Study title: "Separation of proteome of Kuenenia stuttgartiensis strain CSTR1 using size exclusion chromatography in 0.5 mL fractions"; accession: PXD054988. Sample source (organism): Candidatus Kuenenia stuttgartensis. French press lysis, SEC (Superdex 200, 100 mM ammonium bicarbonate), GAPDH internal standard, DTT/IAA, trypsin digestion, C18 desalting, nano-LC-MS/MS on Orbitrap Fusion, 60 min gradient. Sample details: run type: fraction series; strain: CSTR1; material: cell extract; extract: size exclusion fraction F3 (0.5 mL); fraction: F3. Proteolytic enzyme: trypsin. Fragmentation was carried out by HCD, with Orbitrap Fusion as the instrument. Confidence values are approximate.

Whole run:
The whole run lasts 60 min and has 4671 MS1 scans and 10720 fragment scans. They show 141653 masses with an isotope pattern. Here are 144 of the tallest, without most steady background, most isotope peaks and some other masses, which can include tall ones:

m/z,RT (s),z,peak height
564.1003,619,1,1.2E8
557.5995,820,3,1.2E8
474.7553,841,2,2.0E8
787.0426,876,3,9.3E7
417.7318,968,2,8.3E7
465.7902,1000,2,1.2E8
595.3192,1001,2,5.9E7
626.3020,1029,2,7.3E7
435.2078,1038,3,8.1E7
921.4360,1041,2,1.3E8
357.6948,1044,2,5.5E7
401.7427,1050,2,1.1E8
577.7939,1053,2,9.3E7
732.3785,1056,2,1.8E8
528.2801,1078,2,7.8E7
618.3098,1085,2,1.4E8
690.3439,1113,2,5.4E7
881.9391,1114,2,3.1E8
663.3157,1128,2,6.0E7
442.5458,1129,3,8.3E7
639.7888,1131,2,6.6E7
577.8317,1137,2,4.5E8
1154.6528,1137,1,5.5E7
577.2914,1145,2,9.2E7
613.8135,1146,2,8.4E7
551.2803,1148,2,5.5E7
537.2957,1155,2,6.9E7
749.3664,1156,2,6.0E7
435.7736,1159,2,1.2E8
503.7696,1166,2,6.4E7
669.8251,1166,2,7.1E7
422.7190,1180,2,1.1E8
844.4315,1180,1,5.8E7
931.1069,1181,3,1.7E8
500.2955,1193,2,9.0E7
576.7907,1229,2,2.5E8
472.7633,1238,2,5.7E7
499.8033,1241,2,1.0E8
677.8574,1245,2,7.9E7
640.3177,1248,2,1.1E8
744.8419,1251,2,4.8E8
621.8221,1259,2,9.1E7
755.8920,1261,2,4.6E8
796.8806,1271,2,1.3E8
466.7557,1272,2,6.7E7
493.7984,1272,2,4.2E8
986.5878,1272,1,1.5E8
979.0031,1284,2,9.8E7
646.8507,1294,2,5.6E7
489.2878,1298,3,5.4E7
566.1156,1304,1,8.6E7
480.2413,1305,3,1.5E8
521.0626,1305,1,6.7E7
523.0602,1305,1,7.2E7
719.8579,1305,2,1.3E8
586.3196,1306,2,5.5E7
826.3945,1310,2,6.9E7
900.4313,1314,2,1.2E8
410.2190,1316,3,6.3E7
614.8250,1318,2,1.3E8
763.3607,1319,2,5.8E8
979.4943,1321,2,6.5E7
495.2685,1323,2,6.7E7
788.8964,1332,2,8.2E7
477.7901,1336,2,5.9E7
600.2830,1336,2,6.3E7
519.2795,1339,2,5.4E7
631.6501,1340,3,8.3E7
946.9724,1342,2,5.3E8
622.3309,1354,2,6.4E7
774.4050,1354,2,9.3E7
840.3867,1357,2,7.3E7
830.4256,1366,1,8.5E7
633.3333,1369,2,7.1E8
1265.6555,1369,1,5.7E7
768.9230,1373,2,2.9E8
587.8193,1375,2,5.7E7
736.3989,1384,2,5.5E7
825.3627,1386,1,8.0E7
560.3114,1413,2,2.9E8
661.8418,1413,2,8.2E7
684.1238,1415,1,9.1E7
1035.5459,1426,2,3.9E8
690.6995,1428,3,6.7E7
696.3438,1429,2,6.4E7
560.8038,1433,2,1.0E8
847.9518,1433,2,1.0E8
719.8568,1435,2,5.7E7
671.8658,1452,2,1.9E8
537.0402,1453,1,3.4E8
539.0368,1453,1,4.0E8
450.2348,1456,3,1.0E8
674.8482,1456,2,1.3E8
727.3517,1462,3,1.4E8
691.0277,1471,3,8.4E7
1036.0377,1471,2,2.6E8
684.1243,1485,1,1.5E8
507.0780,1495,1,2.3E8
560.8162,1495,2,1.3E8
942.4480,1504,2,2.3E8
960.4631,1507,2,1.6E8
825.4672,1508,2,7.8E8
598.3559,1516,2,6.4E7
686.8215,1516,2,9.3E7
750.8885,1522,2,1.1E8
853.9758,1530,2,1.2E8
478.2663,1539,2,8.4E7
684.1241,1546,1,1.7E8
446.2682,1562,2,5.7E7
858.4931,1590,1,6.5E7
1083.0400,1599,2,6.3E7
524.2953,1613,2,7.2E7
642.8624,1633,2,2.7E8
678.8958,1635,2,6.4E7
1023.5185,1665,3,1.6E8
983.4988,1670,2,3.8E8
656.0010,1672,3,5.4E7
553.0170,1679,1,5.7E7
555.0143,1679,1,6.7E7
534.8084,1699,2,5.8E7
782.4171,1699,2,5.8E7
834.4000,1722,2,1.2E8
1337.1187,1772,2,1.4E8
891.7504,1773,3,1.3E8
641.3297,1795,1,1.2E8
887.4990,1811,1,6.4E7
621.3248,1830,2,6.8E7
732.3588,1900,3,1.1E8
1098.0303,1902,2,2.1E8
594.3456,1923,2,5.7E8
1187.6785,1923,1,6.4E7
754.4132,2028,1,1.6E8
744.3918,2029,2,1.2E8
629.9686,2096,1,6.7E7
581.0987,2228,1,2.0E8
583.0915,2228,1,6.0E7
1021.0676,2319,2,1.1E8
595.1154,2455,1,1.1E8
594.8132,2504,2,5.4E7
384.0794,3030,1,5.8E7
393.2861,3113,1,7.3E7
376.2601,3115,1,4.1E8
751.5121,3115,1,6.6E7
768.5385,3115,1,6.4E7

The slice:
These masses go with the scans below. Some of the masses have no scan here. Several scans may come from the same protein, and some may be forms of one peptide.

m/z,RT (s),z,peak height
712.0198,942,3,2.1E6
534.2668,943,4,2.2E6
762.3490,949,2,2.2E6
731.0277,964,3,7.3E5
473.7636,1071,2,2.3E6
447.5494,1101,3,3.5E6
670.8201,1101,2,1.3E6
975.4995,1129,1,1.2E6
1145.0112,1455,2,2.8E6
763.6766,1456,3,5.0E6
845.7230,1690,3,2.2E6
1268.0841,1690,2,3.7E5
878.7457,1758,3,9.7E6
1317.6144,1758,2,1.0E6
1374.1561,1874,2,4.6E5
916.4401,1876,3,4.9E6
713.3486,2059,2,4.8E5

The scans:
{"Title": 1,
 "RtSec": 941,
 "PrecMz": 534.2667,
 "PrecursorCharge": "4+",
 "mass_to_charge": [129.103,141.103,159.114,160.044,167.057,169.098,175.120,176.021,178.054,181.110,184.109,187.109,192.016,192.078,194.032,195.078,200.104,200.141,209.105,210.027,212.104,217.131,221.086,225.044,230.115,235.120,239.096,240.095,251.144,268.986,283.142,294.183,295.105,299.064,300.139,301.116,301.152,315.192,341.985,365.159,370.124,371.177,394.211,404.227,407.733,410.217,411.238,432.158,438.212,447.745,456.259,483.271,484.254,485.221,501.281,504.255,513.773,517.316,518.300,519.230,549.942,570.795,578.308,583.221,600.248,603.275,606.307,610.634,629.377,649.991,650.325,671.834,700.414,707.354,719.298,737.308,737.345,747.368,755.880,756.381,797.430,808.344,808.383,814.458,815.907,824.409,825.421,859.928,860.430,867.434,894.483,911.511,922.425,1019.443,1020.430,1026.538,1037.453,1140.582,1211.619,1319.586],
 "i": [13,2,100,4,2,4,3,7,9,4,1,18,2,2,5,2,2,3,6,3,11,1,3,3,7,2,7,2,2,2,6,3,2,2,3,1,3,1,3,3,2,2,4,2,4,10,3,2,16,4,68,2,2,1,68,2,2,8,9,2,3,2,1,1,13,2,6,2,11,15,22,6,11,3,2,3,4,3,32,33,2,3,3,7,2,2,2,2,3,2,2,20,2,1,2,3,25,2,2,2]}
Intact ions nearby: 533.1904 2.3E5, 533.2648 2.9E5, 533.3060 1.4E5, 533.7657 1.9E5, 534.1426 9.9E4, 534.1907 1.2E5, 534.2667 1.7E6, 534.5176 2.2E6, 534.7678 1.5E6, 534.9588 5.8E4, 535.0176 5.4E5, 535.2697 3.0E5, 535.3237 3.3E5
Ion assignments:
- 175.120: y1+ +R
- 404.227: y4+ +TGA
- 501.281: y5+ +P
- 251.144: y5++
- 629.377: y6+ +K
- 315.192: y6++
- 700.414: y7+ +A
- 814.458: y8+ +N
- 407.733: y8++
- 911.511: y9+ +P
- 456.259: y9++
- 1026.538: y10+ +D
- 513.773: y10++
- 1140.582: y11+ +N
- 570.795: y11++
- 1211.619: y12+ +A
- 671.834: y13++ +M
- 707.354: y14++ +A
- 755.880: y15++ +P
- 504.255: y15+++
- 824.409: y16++ +H
- 549.942: y16+++
- 859.928: y17++ +A
- 649.991: y19+++ +TQ
- 187.109: b2+ +SV
- 483.271: y5-H2O+
- 484.254: y5-NH3+
- 797.430: y8-NH3+
- 894.483: y9-NH3+
- 447.745: y9-NH3++
- 747.368: y15-NH3++
- 169.098: b2-H2O+
- 603.275: b12-H2O++
- 159.114: a2+
- 181.110: int AH-CO
- 184.109: int PN-CO
- 200.104: int QA
- 200.141: int AK
- 209.105: int AH
- 212.104: int PN
- 230.115: int TQ
- 235.120: int HP
- 283.142: int PNA
- 300.139: int PAM
- 301.116: int AND
- 301.152: int TQA
- 371.177: int PAMA
- 411.238: int PNAK
- 432.158: int MAND
- 438.212: int TQAH
- 485.221: int PAMAN
- 600.248: int PAMAND
- 650.325: y19+++ 13C
- 756.381: y15++ 13C
- 860.430: y17++ 13C
Candidate peptides:
  SVTQAHPAMANDPNAKPTGAR (0.99)

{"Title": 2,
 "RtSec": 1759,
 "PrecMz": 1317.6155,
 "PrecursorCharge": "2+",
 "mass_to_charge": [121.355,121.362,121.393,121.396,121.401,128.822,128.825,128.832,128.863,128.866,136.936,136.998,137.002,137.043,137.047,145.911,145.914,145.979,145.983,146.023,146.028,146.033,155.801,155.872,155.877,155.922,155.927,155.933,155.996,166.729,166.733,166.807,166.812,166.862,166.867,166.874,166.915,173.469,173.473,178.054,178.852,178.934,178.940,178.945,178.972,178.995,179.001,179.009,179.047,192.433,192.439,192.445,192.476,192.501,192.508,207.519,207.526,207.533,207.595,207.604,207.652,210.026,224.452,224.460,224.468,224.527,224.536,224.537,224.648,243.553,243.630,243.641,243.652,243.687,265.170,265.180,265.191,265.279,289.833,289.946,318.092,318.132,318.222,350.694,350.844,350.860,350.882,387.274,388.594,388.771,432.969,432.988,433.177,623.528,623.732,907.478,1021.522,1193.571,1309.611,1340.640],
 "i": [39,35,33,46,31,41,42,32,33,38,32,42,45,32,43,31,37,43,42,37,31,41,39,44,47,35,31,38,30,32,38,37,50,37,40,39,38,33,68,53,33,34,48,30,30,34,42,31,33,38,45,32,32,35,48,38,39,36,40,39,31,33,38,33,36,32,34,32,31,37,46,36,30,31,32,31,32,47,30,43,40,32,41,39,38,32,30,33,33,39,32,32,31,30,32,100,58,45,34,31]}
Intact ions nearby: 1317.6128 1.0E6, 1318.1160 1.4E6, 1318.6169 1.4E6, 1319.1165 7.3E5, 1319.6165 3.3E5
Ion assignments:
- 387.274: y3+ +LVR
- 907.478: y8+
- 1021.522: y9+ +N
- 1193.571: y11+ +GD
- 1340.640: y12+ +F
- 318.222: a3+
Candidate peptides:
  VVFGDVDFATNEFGDNPGNHDLVR (0.60)

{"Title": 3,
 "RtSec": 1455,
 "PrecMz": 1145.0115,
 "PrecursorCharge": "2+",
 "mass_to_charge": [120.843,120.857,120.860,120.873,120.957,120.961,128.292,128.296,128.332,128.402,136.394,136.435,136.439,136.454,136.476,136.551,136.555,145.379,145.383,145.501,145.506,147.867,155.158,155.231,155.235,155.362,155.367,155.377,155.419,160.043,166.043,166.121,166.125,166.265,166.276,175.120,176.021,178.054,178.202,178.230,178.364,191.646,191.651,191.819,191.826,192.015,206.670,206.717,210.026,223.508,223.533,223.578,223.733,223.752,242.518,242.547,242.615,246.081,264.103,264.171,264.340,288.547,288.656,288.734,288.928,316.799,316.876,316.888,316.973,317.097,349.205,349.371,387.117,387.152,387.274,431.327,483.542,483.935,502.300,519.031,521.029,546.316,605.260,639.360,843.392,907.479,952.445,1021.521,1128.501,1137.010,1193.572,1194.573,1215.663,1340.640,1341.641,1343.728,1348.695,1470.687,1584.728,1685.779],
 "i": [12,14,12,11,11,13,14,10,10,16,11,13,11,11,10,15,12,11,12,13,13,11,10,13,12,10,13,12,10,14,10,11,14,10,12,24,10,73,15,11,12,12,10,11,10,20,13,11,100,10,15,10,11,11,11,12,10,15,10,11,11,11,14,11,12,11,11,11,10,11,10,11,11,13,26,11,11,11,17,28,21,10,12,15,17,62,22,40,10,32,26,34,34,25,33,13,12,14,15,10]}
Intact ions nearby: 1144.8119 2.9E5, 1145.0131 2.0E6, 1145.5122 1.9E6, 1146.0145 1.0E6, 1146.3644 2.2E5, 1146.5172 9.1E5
Ion assignments:
- 175.120: y1+ +R
- 387.274: y3+ +LV
- 502.300: y4+ +D
- 639.360: y5+ +H
- 907.479: y8+ +PGN
- 1021.521: y9+ +N
- 1193.572: y11+ +GD
- 1340.640: y12+ +F
- 387.152: b4+
- 605.260: b6+ +FA
- 1194.573: y11+ 13C
- 1341.641: y12+ 13C
Candidate peptides:
  GDVDFATNEFGDNPGNHDLVR (0.99)

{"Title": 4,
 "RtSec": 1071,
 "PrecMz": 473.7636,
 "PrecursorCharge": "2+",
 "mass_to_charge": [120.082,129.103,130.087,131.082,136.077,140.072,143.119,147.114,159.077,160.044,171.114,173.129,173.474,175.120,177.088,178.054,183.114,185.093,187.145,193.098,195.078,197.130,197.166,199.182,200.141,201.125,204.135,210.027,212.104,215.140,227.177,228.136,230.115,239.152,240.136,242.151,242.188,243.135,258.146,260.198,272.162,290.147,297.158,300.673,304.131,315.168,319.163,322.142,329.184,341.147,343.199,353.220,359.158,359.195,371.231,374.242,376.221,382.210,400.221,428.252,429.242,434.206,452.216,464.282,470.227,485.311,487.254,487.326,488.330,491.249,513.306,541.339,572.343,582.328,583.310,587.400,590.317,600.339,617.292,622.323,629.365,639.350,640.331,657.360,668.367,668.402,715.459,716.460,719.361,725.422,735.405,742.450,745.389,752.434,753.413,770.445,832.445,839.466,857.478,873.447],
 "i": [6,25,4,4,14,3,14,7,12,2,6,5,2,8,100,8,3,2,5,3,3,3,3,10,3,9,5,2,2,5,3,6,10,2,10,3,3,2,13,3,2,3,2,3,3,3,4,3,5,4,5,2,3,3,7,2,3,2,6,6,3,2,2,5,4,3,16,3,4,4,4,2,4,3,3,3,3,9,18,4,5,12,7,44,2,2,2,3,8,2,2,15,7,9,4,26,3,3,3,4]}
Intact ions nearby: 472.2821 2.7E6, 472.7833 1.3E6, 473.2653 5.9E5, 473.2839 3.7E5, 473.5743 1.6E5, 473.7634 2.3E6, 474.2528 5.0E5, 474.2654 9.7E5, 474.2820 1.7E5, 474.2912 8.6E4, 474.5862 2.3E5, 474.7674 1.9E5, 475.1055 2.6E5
Ion assignments:
- 177.088: y2+ +SA
- 258.146: b2+ +KE
- 359.195: b3+ +T
- 487.254: b4+ +Q
- 600.339: b5+ +L
- 300.673: b5++
- 657.360: b6+ +G
- 329.184: b6++
- 770.445: b7+ +I
- 857.478: b8+ +S
- 429.242: b8++
- 159.077: y2-H2O+
- 272.162: y3-H2O+
- 240.136: b2-H2O+
- 470.227: b4-NH3+
- 582.328: b5-H2O+
- 583.310: b5-NH3+
- 639.350: b6-H2O+
- 640.331: b6-NH3+
- 752.434: b7-H2O+
- 753.413: b7-NH3+
- 839.466: b8-H2O+
- 572.343: a5+
- 629.365: a6+
- 742.450: a7+
- 143.119: int LG-CO
- 171.114: int LG
- 173.129: int IS-CO
- 183.114: int IS-H2O
- 201.125: int IS
- 212.104: int TQ-H2O
- 230.115: int TQ
- 242.151: int QL
- 341.147: int ETQ-H2O
- 343.199: int TQL
- 359.158: int ETQ
- 371.231: int LGIS
- 400.221: int TQLG
Candidate peptides:
  KETQLGISA (0.99)

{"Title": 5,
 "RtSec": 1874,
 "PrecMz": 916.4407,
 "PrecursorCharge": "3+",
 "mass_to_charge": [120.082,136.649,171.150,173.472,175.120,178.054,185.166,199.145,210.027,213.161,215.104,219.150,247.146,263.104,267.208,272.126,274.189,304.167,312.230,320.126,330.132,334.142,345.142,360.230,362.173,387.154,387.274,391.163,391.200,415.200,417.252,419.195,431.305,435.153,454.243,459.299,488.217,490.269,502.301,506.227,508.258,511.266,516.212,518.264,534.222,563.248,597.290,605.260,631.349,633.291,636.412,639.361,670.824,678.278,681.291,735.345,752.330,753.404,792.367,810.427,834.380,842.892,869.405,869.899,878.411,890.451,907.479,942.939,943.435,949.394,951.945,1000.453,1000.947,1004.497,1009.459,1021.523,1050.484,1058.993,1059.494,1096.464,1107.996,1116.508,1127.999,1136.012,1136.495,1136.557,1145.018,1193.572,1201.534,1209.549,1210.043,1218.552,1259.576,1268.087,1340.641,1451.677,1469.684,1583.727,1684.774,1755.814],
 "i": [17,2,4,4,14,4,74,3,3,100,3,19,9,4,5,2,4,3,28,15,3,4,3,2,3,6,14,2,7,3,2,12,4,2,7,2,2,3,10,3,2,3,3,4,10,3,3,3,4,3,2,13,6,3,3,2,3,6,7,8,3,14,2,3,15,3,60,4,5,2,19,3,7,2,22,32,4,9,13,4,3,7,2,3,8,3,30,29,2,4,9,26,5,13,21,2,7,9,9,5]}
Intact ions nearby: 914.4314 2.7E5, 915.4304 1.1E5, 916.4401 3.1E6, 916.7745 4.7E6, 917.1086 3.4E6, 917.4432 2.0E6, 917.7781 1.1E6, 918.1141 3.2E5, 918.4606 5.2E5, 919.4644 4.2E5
Compared with scan 3, this peptide measures about 458.29 Da heavier. Shared peaks include scan 3's y1+, y3+, y4+, y5+, y8+, y9+, y11+ and y12+.
Ion assignments:
- 175.120: y1+ +R
- 274.189: y2+ +V
- 387.274: y3+ +L
- 502.301: y4+ +D
- 639.361: y5+ +H
- 753.404: y6+ +N
- 810.427: y7+ +G
- 907.479: y8+ +P
- 454.243: y8++
- 1021.523: y9+ +N
- 511.266: y9++
- 1136.557: y10+ +D
- 1193.572: y11+ +G
- 597.290: y11++
- 1340.641: y12+ +F
- 670.824: y12++
- 1469.684: y13+ +E
- 735.345: y13++
- 1583.727: y14+ +N
- 792.367: y14++
- 1684.774: y15+ +T
- 842.892: y15++
- 1755.814: y16+ +A
- 878.411: y16++
- 951.945: y17++ +F
- 1009.459: y18++ +D
- 1058.993: y19++ +V
- 1116.508: y20++ +D
- 1145.018: y21++ +G
- 1218.552: y22++ +F
- 1268.087: y23++ +V
- 213.161: b2+ +LV
- 312.230: b3+ +V
- 459.299: b4+ +F
- 631.349: b6+ +GD
- 890.451: y8-NH3+
- 1004.497: y9-NH3+
- 1451.677: y13-H2O+
- 834.380: y15-NH3++
- 869.405: y16-H2O++
- 869.899: y16-NH3++
- 942.939: y17-H2O++
- 943.435: y17-NH3++
- 1000.453: y18-H2O++
- 1000.947: y18-NH3++
- 1050.484: y19-NH3++
- 1107.996: y20-NH3++
- 1136.012: y21-H2O++
- 1136.495: y21-NH3++
- 1209.549: y22-H2O++
- 1210.043: y22-NH3++
- 1259.576: y23-NH3++
- 185.166: a2+
- 431.305: a4+
- 171.150: int VV-CO
- 199.145: int VV
- 215.104: int DV
- 219.150: int VF-CO
- 247.146: int VF
- 263.104: int DF
- 272.126: int GDV
- 304.167: int VFG
- 320.126: int FGD
- 330.132: int DVD
- 334.142: int DFA
- 345.142: int TNE
- 362.173: int VDF
- 387.154: int GDVD
- 391.163: int NEF
- 419.195: int VFGD
- 120.082: immonium F
- 1059.494: y19++ 13C
Candidate peptides:
  LVVFGDVDFATNEFGDNPGNHDLVR (0.99)

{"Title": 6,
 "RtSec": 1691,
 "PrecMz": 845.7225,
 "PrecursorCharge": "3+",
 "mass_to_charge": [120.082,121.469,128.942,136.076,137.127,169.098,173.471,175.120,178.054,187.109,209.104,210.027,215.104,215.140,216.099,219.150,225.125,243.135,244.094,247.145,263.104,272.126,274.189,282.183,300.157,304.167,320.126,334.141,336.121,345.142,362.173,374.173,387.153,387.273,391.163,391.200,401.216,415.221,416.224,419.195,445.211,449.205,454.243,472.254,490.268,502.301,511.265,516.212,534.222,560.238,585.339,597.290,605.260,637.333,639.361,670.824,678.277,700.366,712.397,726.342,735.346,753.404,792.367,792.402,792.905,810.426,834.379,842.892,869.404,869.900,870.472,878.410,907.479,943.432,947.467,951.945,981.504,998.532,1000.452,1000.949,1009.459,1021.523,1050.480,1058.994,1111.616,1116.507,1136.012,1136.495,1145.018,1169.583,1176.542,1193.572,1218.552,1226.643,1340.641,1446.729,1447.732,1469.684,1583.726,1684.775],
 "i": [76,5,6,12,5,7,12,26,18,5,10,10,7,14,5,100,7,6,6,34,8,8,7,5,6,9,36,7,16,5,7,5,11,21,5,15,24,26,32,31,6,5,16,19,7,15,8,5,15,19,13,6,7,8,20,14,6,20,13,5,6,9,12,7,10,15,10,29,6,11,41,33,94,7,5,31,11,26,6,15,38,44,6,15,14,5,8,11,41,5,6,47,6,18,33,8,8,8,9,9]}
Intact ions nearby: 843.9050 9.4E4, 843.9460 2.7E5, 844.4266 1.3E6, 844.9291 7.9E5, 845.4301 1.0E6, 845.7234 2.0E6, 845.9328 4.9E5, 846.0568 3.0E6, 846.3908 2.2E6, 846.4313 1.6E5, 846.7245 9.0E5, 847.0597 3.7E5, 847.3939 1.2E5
Compared with scan 5, this peptide measures about 212.15 Da lighter. Recurring here: scan 5's y15++, y16++, y17++, y18++, y19++, y20++, y21++ and y22++. Shifted by that mass: scan 5's b4+ to 247.145 (b2+ here), b6+ to 419.195 (b4+ here).
Ion assignments:
- 175.120: y1+ +R
- 274.189: y2+ +V
- 387.273: y3+ +L
- 502.301: y4+ +D
- 639.361: y5+ +H
- 753.404: y6+ +N
- 810.426: y7+ +G
- 907.479: y8+ +P
- 454.243: y8++
- 1021.523: y9+ +N
- 511.265: y9++
- 1193.572: y11+ +GD
- 597.290: y11++
- 1340.641: y12+ +F
- 670.824: y12++
- 1469.684: y13+ +E
- 735.346: y13++
- 1583.726: y14+ +N
- 792.367: y14++
- 1684.775: y15+ +T
- 842.892: y15++
- 878.410: y16++ +A
- 951.945: y17++ +F
- 1009.459: y18++ +D
- 1058.994: y19++ +V
- 1116.507: y20++ +D
- 1145.018: y21++ +G
- 1218.552: y22++ +F
- 247.145: b2+ +VF
- 304.167: b3+ +G
- 419.195: b4+ +D
- 1176.542: y11-NH3+
- 726.342: y13-H2O++
- 834.379: y15-NH3++
- 869.404: y16-H2O++
- 869.900: y16-NH3++
- 943.432: y17-NH3++
- 1000.452: y18-H2O++
- 1000.949: y18-NH3++
- 1050.480: y19-NH3++
- 1136.012: y21-H2O++
- 1136.495: y21-NH3++
- 219.150: a2+
- 391.200: a4+
- 187.109: int DV-CO
- 215.104: int DV
- 216.099: int TN
- 244.094: int NE
- 263.104: int DF
- 272.126: int GDV
- 320.126: int FGD
- 334.141: int DFA
- 345.142: int TNE
- 362.173: int VDF
- 387.153: int GDVD
- 391.163: int NEF
- 120.082: immonium F
Candidate peptides:
  VFGDVDFATNEFGDNPGNHDLVR (0.99)

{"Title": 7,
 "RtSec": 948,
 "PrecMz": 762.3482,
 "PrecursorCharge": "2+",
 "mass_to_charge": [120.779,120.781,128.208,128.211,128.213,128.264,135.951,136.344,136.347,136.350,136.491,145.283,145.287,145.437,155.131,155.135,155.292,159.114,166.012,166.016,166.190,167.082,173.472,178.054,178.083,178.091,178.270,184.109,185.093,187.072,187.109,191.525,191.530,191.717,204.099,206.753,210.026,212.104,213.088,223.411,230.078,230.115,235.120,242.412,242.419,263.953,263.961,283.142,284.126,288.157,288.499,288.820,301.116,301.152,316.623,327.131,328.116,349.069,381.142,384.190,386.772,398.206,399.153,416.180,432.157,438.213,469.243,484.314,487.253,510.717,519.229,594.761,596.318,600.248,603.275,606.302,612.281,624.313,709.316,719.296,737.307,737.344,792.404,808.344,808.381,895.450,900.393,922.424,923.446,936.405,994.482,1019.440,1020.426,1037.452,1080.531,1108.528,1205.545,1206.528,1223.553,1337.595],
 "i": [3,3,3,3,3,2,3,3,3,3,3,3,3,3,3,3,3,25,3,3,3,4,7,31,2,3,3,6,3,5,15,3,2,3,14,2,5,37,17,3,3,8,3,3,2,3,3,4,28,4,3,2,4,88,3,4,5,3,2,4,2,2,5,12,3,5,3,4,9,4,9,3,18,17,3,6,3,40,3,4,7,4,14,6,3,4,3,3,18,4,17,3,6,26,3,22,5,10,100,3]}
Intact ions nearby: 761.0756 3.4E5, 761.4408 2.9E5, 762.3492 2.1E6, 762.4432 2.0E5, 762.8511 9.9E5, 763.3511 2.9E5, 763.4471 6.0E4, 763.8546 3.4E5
Compared with scan 1, this peptide measures about 610.36 Da lighter. Shared peaks include scan 1's b2+. Shifted by that mass, divided by the ion's charge: scan 1's y8+ to 204.099 (y2+ here), y9+ to 301.152 (y3+ here), y10+ to 416.180 (y4+ here), y16++ to 519.229 (y10++ here).
Ion assignments:
- 204.099: y2+ +NA
- 301.152: y3+ +P
- 416.180: y4+ +D
- 900.393: y9+
- 1037.452: y10+ +H
- 519.229: y10++
- 1337.595: y13+ +TQA
- 187.109: b2+ +SV
- 288.157: b3+ +T
- 487.253: b5+ +QA
- 624.313: b6+ +H
- 792.404: b8+ +PA
- 923.446: b9+ +M
- 994.482: b10+ +A
- 1108.528: b11+ +N
- 1223.553: b12+ +D
- 612.281: b12++
- 187.072: y2-NH3+
- 283.142: y3-H2O+
- 284.126: y3-NH3+
- 399.153: y4-NH3+
- 1019.440: y10-H2O+
- 1020.426: y10-NH3+
- 510.717: y10-NH3++
- 398.206: b4-H2O+
- 469.243: b5-H2O+
- 606.302: b6-H2O+
- 1205.545: b12-H2O+
- 1206.528: b12-NH3+
- 603.275: b12-H2O++
- 709.316: b14-NH3++
- 159.114: a2+
- 596.318: a6+
- 895.450: a9+
- 1080.531: a11+
- 184.109: int PN-CO
- 185.093: int DP-CO
- 212.104: int PN
- 213.088: int DP
- 230.078: int ND
- 230.115: int TQ
- 235.120: int HP
- 301.116: int AND
- 327.131: int NDP
- 432.157: int MAND
- 438.213: int TQAH
- 600.248: int PAMAND
Candidate peptides:
  SVTQAHPAMANDPNA (0.99)

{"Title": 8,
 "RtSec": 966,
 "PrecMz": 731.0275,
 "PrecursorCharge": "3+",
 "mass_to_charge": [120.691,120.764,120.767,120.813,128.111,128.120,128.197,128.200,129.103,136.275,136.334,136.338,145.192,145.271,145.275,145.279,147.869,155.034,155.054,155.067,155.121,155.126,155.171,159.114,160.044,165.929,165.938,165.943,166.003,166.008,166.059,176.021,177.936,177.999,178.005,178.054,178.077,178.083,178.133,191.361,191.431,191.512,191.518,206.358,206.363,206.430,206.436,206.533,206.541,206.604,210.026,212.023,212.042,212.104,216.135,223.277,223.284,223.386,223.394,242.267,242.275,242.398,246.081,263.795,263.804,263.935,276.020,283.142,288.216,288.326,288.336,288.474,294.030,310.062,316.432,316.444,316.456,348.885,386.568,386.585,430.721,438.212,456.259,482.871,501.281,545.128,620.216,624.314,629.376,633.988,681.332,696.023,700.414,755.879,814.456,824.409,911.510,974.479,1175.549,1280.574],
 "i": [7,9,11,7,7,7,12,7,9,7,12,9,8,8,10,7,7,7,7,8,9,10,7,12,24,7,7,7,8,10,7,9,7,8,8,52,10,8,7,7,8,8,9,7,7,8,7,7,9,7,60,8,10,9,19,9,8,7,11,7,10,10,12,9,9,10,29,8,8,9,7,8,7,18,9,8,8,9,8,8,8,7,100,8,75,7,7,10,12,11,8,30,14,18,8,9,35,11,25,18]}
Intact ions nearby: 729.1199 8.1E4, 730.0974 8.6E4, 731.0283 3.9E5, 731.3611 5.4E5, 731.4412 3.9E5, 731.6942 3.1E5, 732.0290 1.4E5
Ion assignments:
- 501.281: y5+
- 629.376: y6+ +K
- 700.414: y7+ +A
- 814.456: y8+ +N
- 911.510: y9+ +P
- 456.259: y9++
- 755.879: y15++
- 824.409: y16++ +H
- 974.479: y19++ +TQA
- 681.332: b6+
- 1280.574: b12+
- 216.135: a2+
- 283.142: int PNA
- 438.212: int TQAH
Candidate peptides:
  (+57.02)-SVTQAHPAMANDPNAKPTGAR (0.35)

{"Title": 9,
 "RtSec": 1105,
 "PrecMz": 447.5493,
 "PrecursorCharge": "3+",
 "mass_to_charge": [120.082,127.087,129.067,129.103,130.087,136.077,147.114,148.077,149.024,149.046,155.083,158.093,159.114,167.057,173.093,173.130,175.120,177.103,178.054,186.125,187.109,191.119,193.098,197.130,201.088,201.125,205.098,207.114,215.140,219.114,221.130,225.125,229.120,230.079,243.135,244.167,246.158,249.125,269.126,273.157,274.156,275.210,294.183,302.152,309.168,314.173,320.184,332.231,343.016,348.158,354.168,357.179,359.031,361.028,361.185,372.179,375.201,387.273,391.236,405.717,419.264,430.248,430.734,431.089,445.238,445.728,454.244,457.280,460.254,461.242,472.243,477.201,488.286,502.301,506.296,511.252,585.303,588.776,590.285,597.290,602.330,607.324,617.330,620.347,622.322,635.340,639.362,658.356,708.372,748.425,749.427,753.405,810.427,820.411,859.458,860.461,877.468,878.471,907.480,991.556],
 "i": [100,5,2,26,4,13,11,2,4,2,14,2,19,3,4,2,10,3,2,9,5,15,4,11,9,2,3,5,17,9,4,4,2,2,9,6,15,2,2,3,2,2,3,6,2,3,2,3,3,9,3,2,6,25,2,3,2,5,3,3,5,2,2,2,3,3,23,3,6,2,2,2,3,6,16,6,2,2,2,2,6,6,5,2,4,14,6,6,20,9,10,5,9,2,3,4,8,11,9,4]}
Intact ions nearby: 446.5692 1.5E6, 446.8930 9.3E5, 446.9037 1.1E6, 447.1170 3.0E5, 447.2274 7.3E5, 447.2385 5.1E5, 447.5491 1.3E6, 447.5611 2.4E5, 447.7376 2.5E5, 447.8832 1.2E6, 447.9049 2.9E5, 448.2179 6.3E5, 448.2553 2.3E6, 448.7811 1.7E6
Against scan 3, this peptide measures about 948.38 Da lighter. Shared peaks include that scan's y1+, y3+, y4+, y5+ and y8+.
Ion assignments:
- 175.120: y1+ +R
- 387.273: y3+ +LV
- 502.301: y4+ +D
- 639.362: y5+ +H
- 320.184: y5++
- 753.405: y6+ +N
- 810.427: y7+ +G
- 405.717: y7++
- 907.480: y8+ +P
- 454.244: y8++
- 597.290: y11++ +GDN
- 205.098: b2+ +FG
- 158.093: y1-NH3+
- 445.238: y8-H2O++
- 445.728: y8-NH3++
- 588.776: y11-NH3++
- 177.103: a2+
- 269.126: int NPG
- 120.082: immonium F
Candidate peptides:
  FGDNPGNHDLVR (0.99)

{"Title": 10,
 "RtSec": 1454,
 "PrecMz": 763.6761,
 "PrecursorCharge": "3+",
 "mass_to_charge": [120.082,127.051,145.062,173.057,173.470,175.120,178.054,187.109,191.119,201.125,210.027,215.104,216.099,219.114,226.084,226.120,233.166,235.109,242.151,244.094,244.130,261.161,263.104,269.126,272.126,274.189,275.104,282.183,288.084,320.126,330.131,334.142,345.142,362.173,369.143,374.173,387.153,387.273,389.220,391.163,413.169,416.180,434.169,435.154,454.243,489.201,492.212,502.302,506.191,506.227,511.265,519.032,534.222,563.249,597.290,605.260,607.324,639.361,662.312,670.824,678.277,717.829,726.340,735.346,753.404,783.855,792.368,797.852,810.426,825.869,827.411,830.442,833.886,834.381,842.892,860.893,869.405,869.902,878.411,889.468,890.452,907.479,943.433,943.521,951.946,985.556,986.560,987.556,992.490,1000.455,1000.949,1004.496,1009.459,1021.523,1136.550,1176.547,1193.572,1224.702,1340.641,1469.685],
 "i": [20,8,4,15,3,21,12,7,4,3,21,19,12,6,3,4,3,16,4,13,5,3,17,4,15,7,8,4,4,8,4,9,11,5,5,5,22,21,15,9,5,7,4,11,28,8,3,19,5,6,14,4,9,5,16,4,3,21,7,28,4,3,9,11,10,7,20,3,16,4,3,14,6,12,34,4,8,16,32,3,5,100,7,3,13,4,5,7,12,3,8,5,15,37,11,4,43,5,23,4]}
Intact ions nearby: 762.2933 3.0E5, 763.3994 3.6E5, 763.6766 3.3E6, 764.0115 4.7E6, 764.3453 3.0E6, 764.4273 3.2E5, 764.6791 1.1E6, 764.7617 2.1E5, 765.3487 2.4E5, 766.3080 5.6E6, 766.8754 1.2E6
Same neutral mass as scan 3, in a different charge state and at about the same time. The peaks in common include scan 3's y1+, y3+, y4+, y5+, y8+, y9+, y11+ and y12+.
Ion assignments:
- 175.120: y1+ +R
- 274.189: y2+ +V
- 387.273: y3+ +L
- 502.302: y4+ +D
- 639.361: y5+ +H
- 753.404: y6+ +N
- 810.426: y7+ +G
- 907.479: y8+ +P
- 454.243: y8++
- 1021.523: y9+ +N
- 511.265: y9++
- 1136.550: y10+ +D
- 1193.572: y11+ +G
- 597.290: y11++
- 1340.641: y12+ +F
- 670.824: y12++
- 1469.685: y13+ +E
- 735.346: y13++
- 792.368: y14++ +N
- 842.892: y15++ +T
- 878.411: y16++ +A
- 951.946: y17++ +F
- 1009.459: y18++ +D
- 173.057: b2+ +GD
- 272.126: b3+ +V
- 387.153: b4+ +D
- 534.222: b5+ +F
- 605.260: b6+ +A
- 889.468: y8-H2O+
- 890.452: y8-NH3+
- 1004.496: y9-NH3+
- 1176.547: y11-NH3+
- 662.312: y12-NH3++
- 726.340: y13-H2O++
- 783.855: y14-NH3++
- 833.886: y15-H2O++
- 834.381: y15-NH3++
- 869.405: y16-H2O++
- 869.902: y16-NH3++
- 943.433: y17-NH3++
- 1000.455: y18-H2O++
- 1000.949: y18-NH3++
- 369.143: b4-H2O+
- 145.062: a2+
- 244.130: a3+
- 506.227: a5+
- 187.109: int DV-CO
- 191.119: int FA-CO
- 215.104: int DV
- 216.099: int TN
- 219.114: int FA
- 226.084: int NE-H2O
- 235.109: int DF-CO
- 244.094: int NE
- 263.104: int DF
- 269.126: int NPG
- 320.126: int FGD
- 330.131: int DVD
- 334.142: int DFA
- 345.142: int TNE
- 362.173: int VDF
- 391.163: int NEF
- 416.180: int ATNE
- 434.169: int FGDN
- 492.212: int TNEF
- 120.082: immonium F
Candidate peptides:
  GDVDFATNEFGDNPGNHDLVR (0.99)

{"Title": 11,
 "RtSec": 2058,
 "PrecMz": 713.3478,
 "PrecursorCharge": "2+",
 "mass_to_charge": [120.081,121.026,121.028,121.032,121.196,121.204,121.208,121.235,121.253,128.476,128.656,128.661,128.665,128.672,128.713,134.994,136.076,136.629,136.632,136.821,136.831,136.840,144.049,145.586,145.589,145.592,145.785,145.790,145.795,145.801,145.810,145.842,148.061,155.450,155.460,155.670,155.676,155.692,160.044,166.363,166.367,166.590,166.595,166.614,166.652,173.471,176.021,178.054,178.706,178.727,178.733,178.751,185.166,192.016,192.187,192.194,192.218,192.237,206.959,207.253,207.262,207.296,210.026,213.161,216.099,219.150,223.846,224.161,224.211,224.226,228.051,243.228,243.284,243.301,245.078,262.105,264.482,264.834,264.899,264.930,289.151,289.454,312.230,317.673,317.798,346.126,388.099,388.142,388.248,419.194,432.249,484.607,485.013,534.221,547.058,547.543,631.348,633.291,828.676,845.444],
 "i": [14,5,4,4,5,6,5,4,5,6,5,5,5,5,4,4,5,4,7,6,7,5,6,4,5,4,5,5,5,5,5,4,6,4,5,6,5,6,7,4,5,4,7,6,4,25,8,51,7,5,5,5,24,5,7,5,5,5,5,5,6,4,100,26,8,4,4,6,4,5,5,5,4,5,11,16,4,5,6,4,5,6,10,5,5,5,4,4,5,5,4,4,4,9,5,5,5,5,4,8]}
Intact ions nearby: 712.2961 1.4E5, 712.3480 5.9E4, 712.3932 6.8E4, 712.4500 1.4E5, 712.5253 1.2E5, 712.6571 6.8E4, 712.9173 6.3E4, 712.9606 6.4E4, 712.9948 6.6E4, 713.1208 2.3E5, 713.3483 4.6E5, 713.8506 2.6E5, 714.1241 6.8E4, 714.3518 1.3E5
Relative to scan 5, the neutral mass is about 1321.62 Da lighter. Shared peaks include scan 5's b2+, b3+ and b6+. Shifted by that mass: scan 5's y13+ to 148.061 (y1+ here), y14+ to 262.105 (y2+ here).
Ion assignments:
- 148.061: y1+ +E
- 262.105: y2+ +N
- 213.161: b2+ +LV
- 312.230: b3+ +V
- 631.348: b6+ +FGD
- 845.444: b8+ +VD
- 245.078: y2-NH3+
- 346.126: y3-NH3+
- 185.166: a2+
- 120.081: immonium F
Candidate peptides:
  LVVFGDVDFATNE (0.85)

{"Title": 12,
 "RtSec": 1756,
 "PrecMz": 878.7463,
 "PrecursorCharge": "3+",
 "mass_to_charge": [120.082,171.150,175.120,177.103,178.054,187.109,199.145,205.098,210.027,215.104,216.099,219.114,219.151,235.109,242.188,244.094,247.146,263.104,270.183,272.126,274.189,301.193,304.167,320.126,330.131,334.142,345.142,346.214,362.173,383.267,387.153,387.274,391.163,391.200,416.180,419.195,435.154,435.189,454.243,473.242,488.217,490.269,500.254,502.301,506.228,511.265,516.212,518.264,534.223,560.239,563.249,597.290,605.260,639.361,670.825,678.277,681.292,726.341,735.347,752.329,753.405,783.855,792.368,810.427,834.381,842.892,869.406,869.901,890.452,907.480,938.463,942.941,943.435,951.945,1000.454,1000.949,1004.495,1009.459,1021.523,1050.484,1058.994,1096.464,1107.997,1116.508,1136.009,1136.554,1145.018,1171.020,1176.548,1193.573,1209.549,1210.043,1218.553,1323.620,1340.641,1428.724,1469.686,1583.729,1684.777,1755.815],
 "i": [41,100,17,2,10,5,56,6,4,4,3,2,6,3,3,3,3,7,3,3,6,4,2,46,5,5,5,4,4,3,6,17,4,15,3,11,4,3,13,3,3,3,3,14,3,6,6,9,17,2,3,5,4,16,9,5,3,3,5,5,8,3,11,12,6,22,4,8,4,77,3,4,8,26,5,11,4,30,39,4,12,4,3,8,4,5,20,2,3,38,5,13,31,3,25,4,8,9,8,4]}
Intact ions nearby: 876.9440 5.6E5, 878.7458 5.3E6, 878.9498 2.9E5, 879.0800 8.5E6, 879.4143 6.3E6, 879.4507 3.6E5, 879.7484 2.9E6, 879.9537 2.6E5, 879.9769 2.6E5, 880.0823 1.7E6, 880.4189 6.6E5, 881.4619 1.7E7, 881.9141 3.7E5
Compared with scan 6, the neutral mass is about 99.07 Da heavier. Shared peaks include that scan's y15+, y15++, y17++, y18++, y19++, y20++, y21++ and y22++. Moved by the same mass: that scan's b2+ to 346.214 (b3+ here), b4+ to 518.264 (b5+ here).
Ion assignments:
- 175.120: y1+ +R
- 274.189: y2+ +V
- 387.274: y3+ +L
- 502.301: y4+ +D
- 639.361: y5+ +H
- 753.405: y6+ +N
- 810.427: y7+ +G
- 907.480: y8+ +P
- 454.243: y8++
- 1021.523: y9+ +N
- 511.265: y9++
- 1136.554: y10+ +D
- 1193.573: y11+ +G
- 597.290: y11++
- 1340.641: y12+ +F
- 670.825: y12++
- 1469.686: y13+ +E
- 735.347: y13++
- 1583.729: y14+ +N
- 792.368: y14++
- 1684.777: y15+ +T
- 842.892: y15++
- 1755.815: y16+ +A
- 951.945: y17++ +F
- 1009.459: y18++ +D
- 1058.994: y19++ +V
- 1116.508: y20++ +D
- 1145.018: y21++ +G
- 1218.553: y22++ +F
- 199.145: b2+ +VV
- 346.214: b3+ +F
- 518.264: b5+ +GD
- 890.452: y8-NH3+
- 1004.495: y9-NH3+
- 1176.548: y11-NH3+
- 1323.620: y12-NH3+
- 726.341: y13-H2O++
- 783.855: y14-NH3++
- 834.381: y15-NH3++
- 869.406: y16-H2O++
- 869.901: y16-NH3++
- 942.941: y17-H2O++
- 943.435: y17-NH3++
- 1000.454: y18-H2O++
- 1000.949: y18-NH3++
- 1050.484: y19-NH3++
- 1107.997: y20-NH3++
- 1136.009: y21-H2O++
- 1209.549: y22-H2O++
- 1210.043: y22-NH3++
- 500.254: b5-H2O+
- 171.150: a2+
- 490.269: a5+
- 177.103: int FG-CO
- 187.109: int DV-CO
- 205.098: int FG
- 215.104: int DV
- 216.099: int TN
- 219.114: int FA
- 219.151: int VF-CO
- 235.109: int DF-CO
- 244.094: int NE
- 247.146: int VF
- 263.104: int DF
- 272.126: int GDV
- 304.167: int VFG
- 320.126: int FGD
- 330.131: int DVD
- 334.142: int DFA
- 345.142: int TNE
- 362.173: int VDF
- 387.153: int GDVD
- 391.163: int NEF
- 416.180: int ATNE
- 419.195: int VFGD
- 435.189: int DFAT
- 120.082: immonium F
Candidate peptides:
  VVFGDVDFATNEFGDNPGNHDLVR (0.99)

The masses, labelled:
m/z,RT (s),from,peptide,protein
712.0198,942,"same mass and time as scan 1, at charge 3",SVTQAHPAMANDPNAKPTGAR,Uncharacterized protein (Q1Q2S9)
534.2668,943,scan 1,SVTQAHPAMANDPNAKPTGAR,Uncharacterized protein (Q1Q2S9)
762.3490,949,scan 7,SVTQAHPAMANDPNA,Uncharacterized protein (Q1Q2S9)
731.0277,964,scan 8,(+57.02)-SVTQAHPAMANDPNAKPTGAR (only a guess),"Uncharacterized protein (Q1Q2S9), if the peptide is right"
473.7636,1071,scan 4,KETQLGISA,Uncharacterized protein (Q1Q2S9)
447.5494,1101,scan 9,FGDNPGNHDLVR,Uncharacterized protein (Q1Q2S9)
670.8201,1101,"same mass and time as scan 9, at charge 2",FGDNPGNHDLVR,Uncharacterized protein (Q1Q2S9)
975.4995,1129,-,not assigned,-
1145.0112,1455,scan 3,GDVDFATNEFGDNPGNHDLVR,Uncharacterized protein (Q1Q2S9)
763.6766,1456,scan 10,GDVDFATNEFGDNPGNHDLVR,Uncharacterized protein (Q1Q2S9)
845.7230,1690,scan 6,VFGDVDFATNEFGDNPGNHDLVR,Uncharacterized protein (Q1Q2S9)
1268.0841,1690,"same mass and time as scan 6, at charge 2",VFGDVDFATNEFGDNPGNHDLVR,Uncharacterized protein (Q1Q2S9)
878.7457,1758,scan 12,VVFGDVDFATNEFGDNPGNHDLVR,Uncharacterized protein (Q1Q2S9)
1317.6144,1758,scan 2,VVFGDVDFATNEFGDNPGNHDLVR (uncertain),"Uncharacterized protein (Q1Q2S9), if the peptide is right"
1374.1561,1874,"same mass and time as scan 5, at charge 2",LVVFGDVDFATNEFGDNPGNHDLVR,Uncharacterized protein (Q1Q2S9)
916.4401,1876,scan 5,LVVFGDVDFATNEFGDNPGNHDLVR,Uncharacterized protein (Q1Q2S9)
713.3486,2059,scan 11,LVVFGDVDFATNE,Uncharacterized protein (Q1Q2S9)

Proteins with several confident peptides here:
- Scans 1, 3, 4, 5, 6, 7, 9, 10, 11 and 12: 9 peptides of Uncharacterized protein (kuste3558, Q1Q2S9, Kuenenia stuttgartiensis). These scans cover residues 464-509 and 518-526 of its 569 residues. Scans 2 and 8 may belong here too.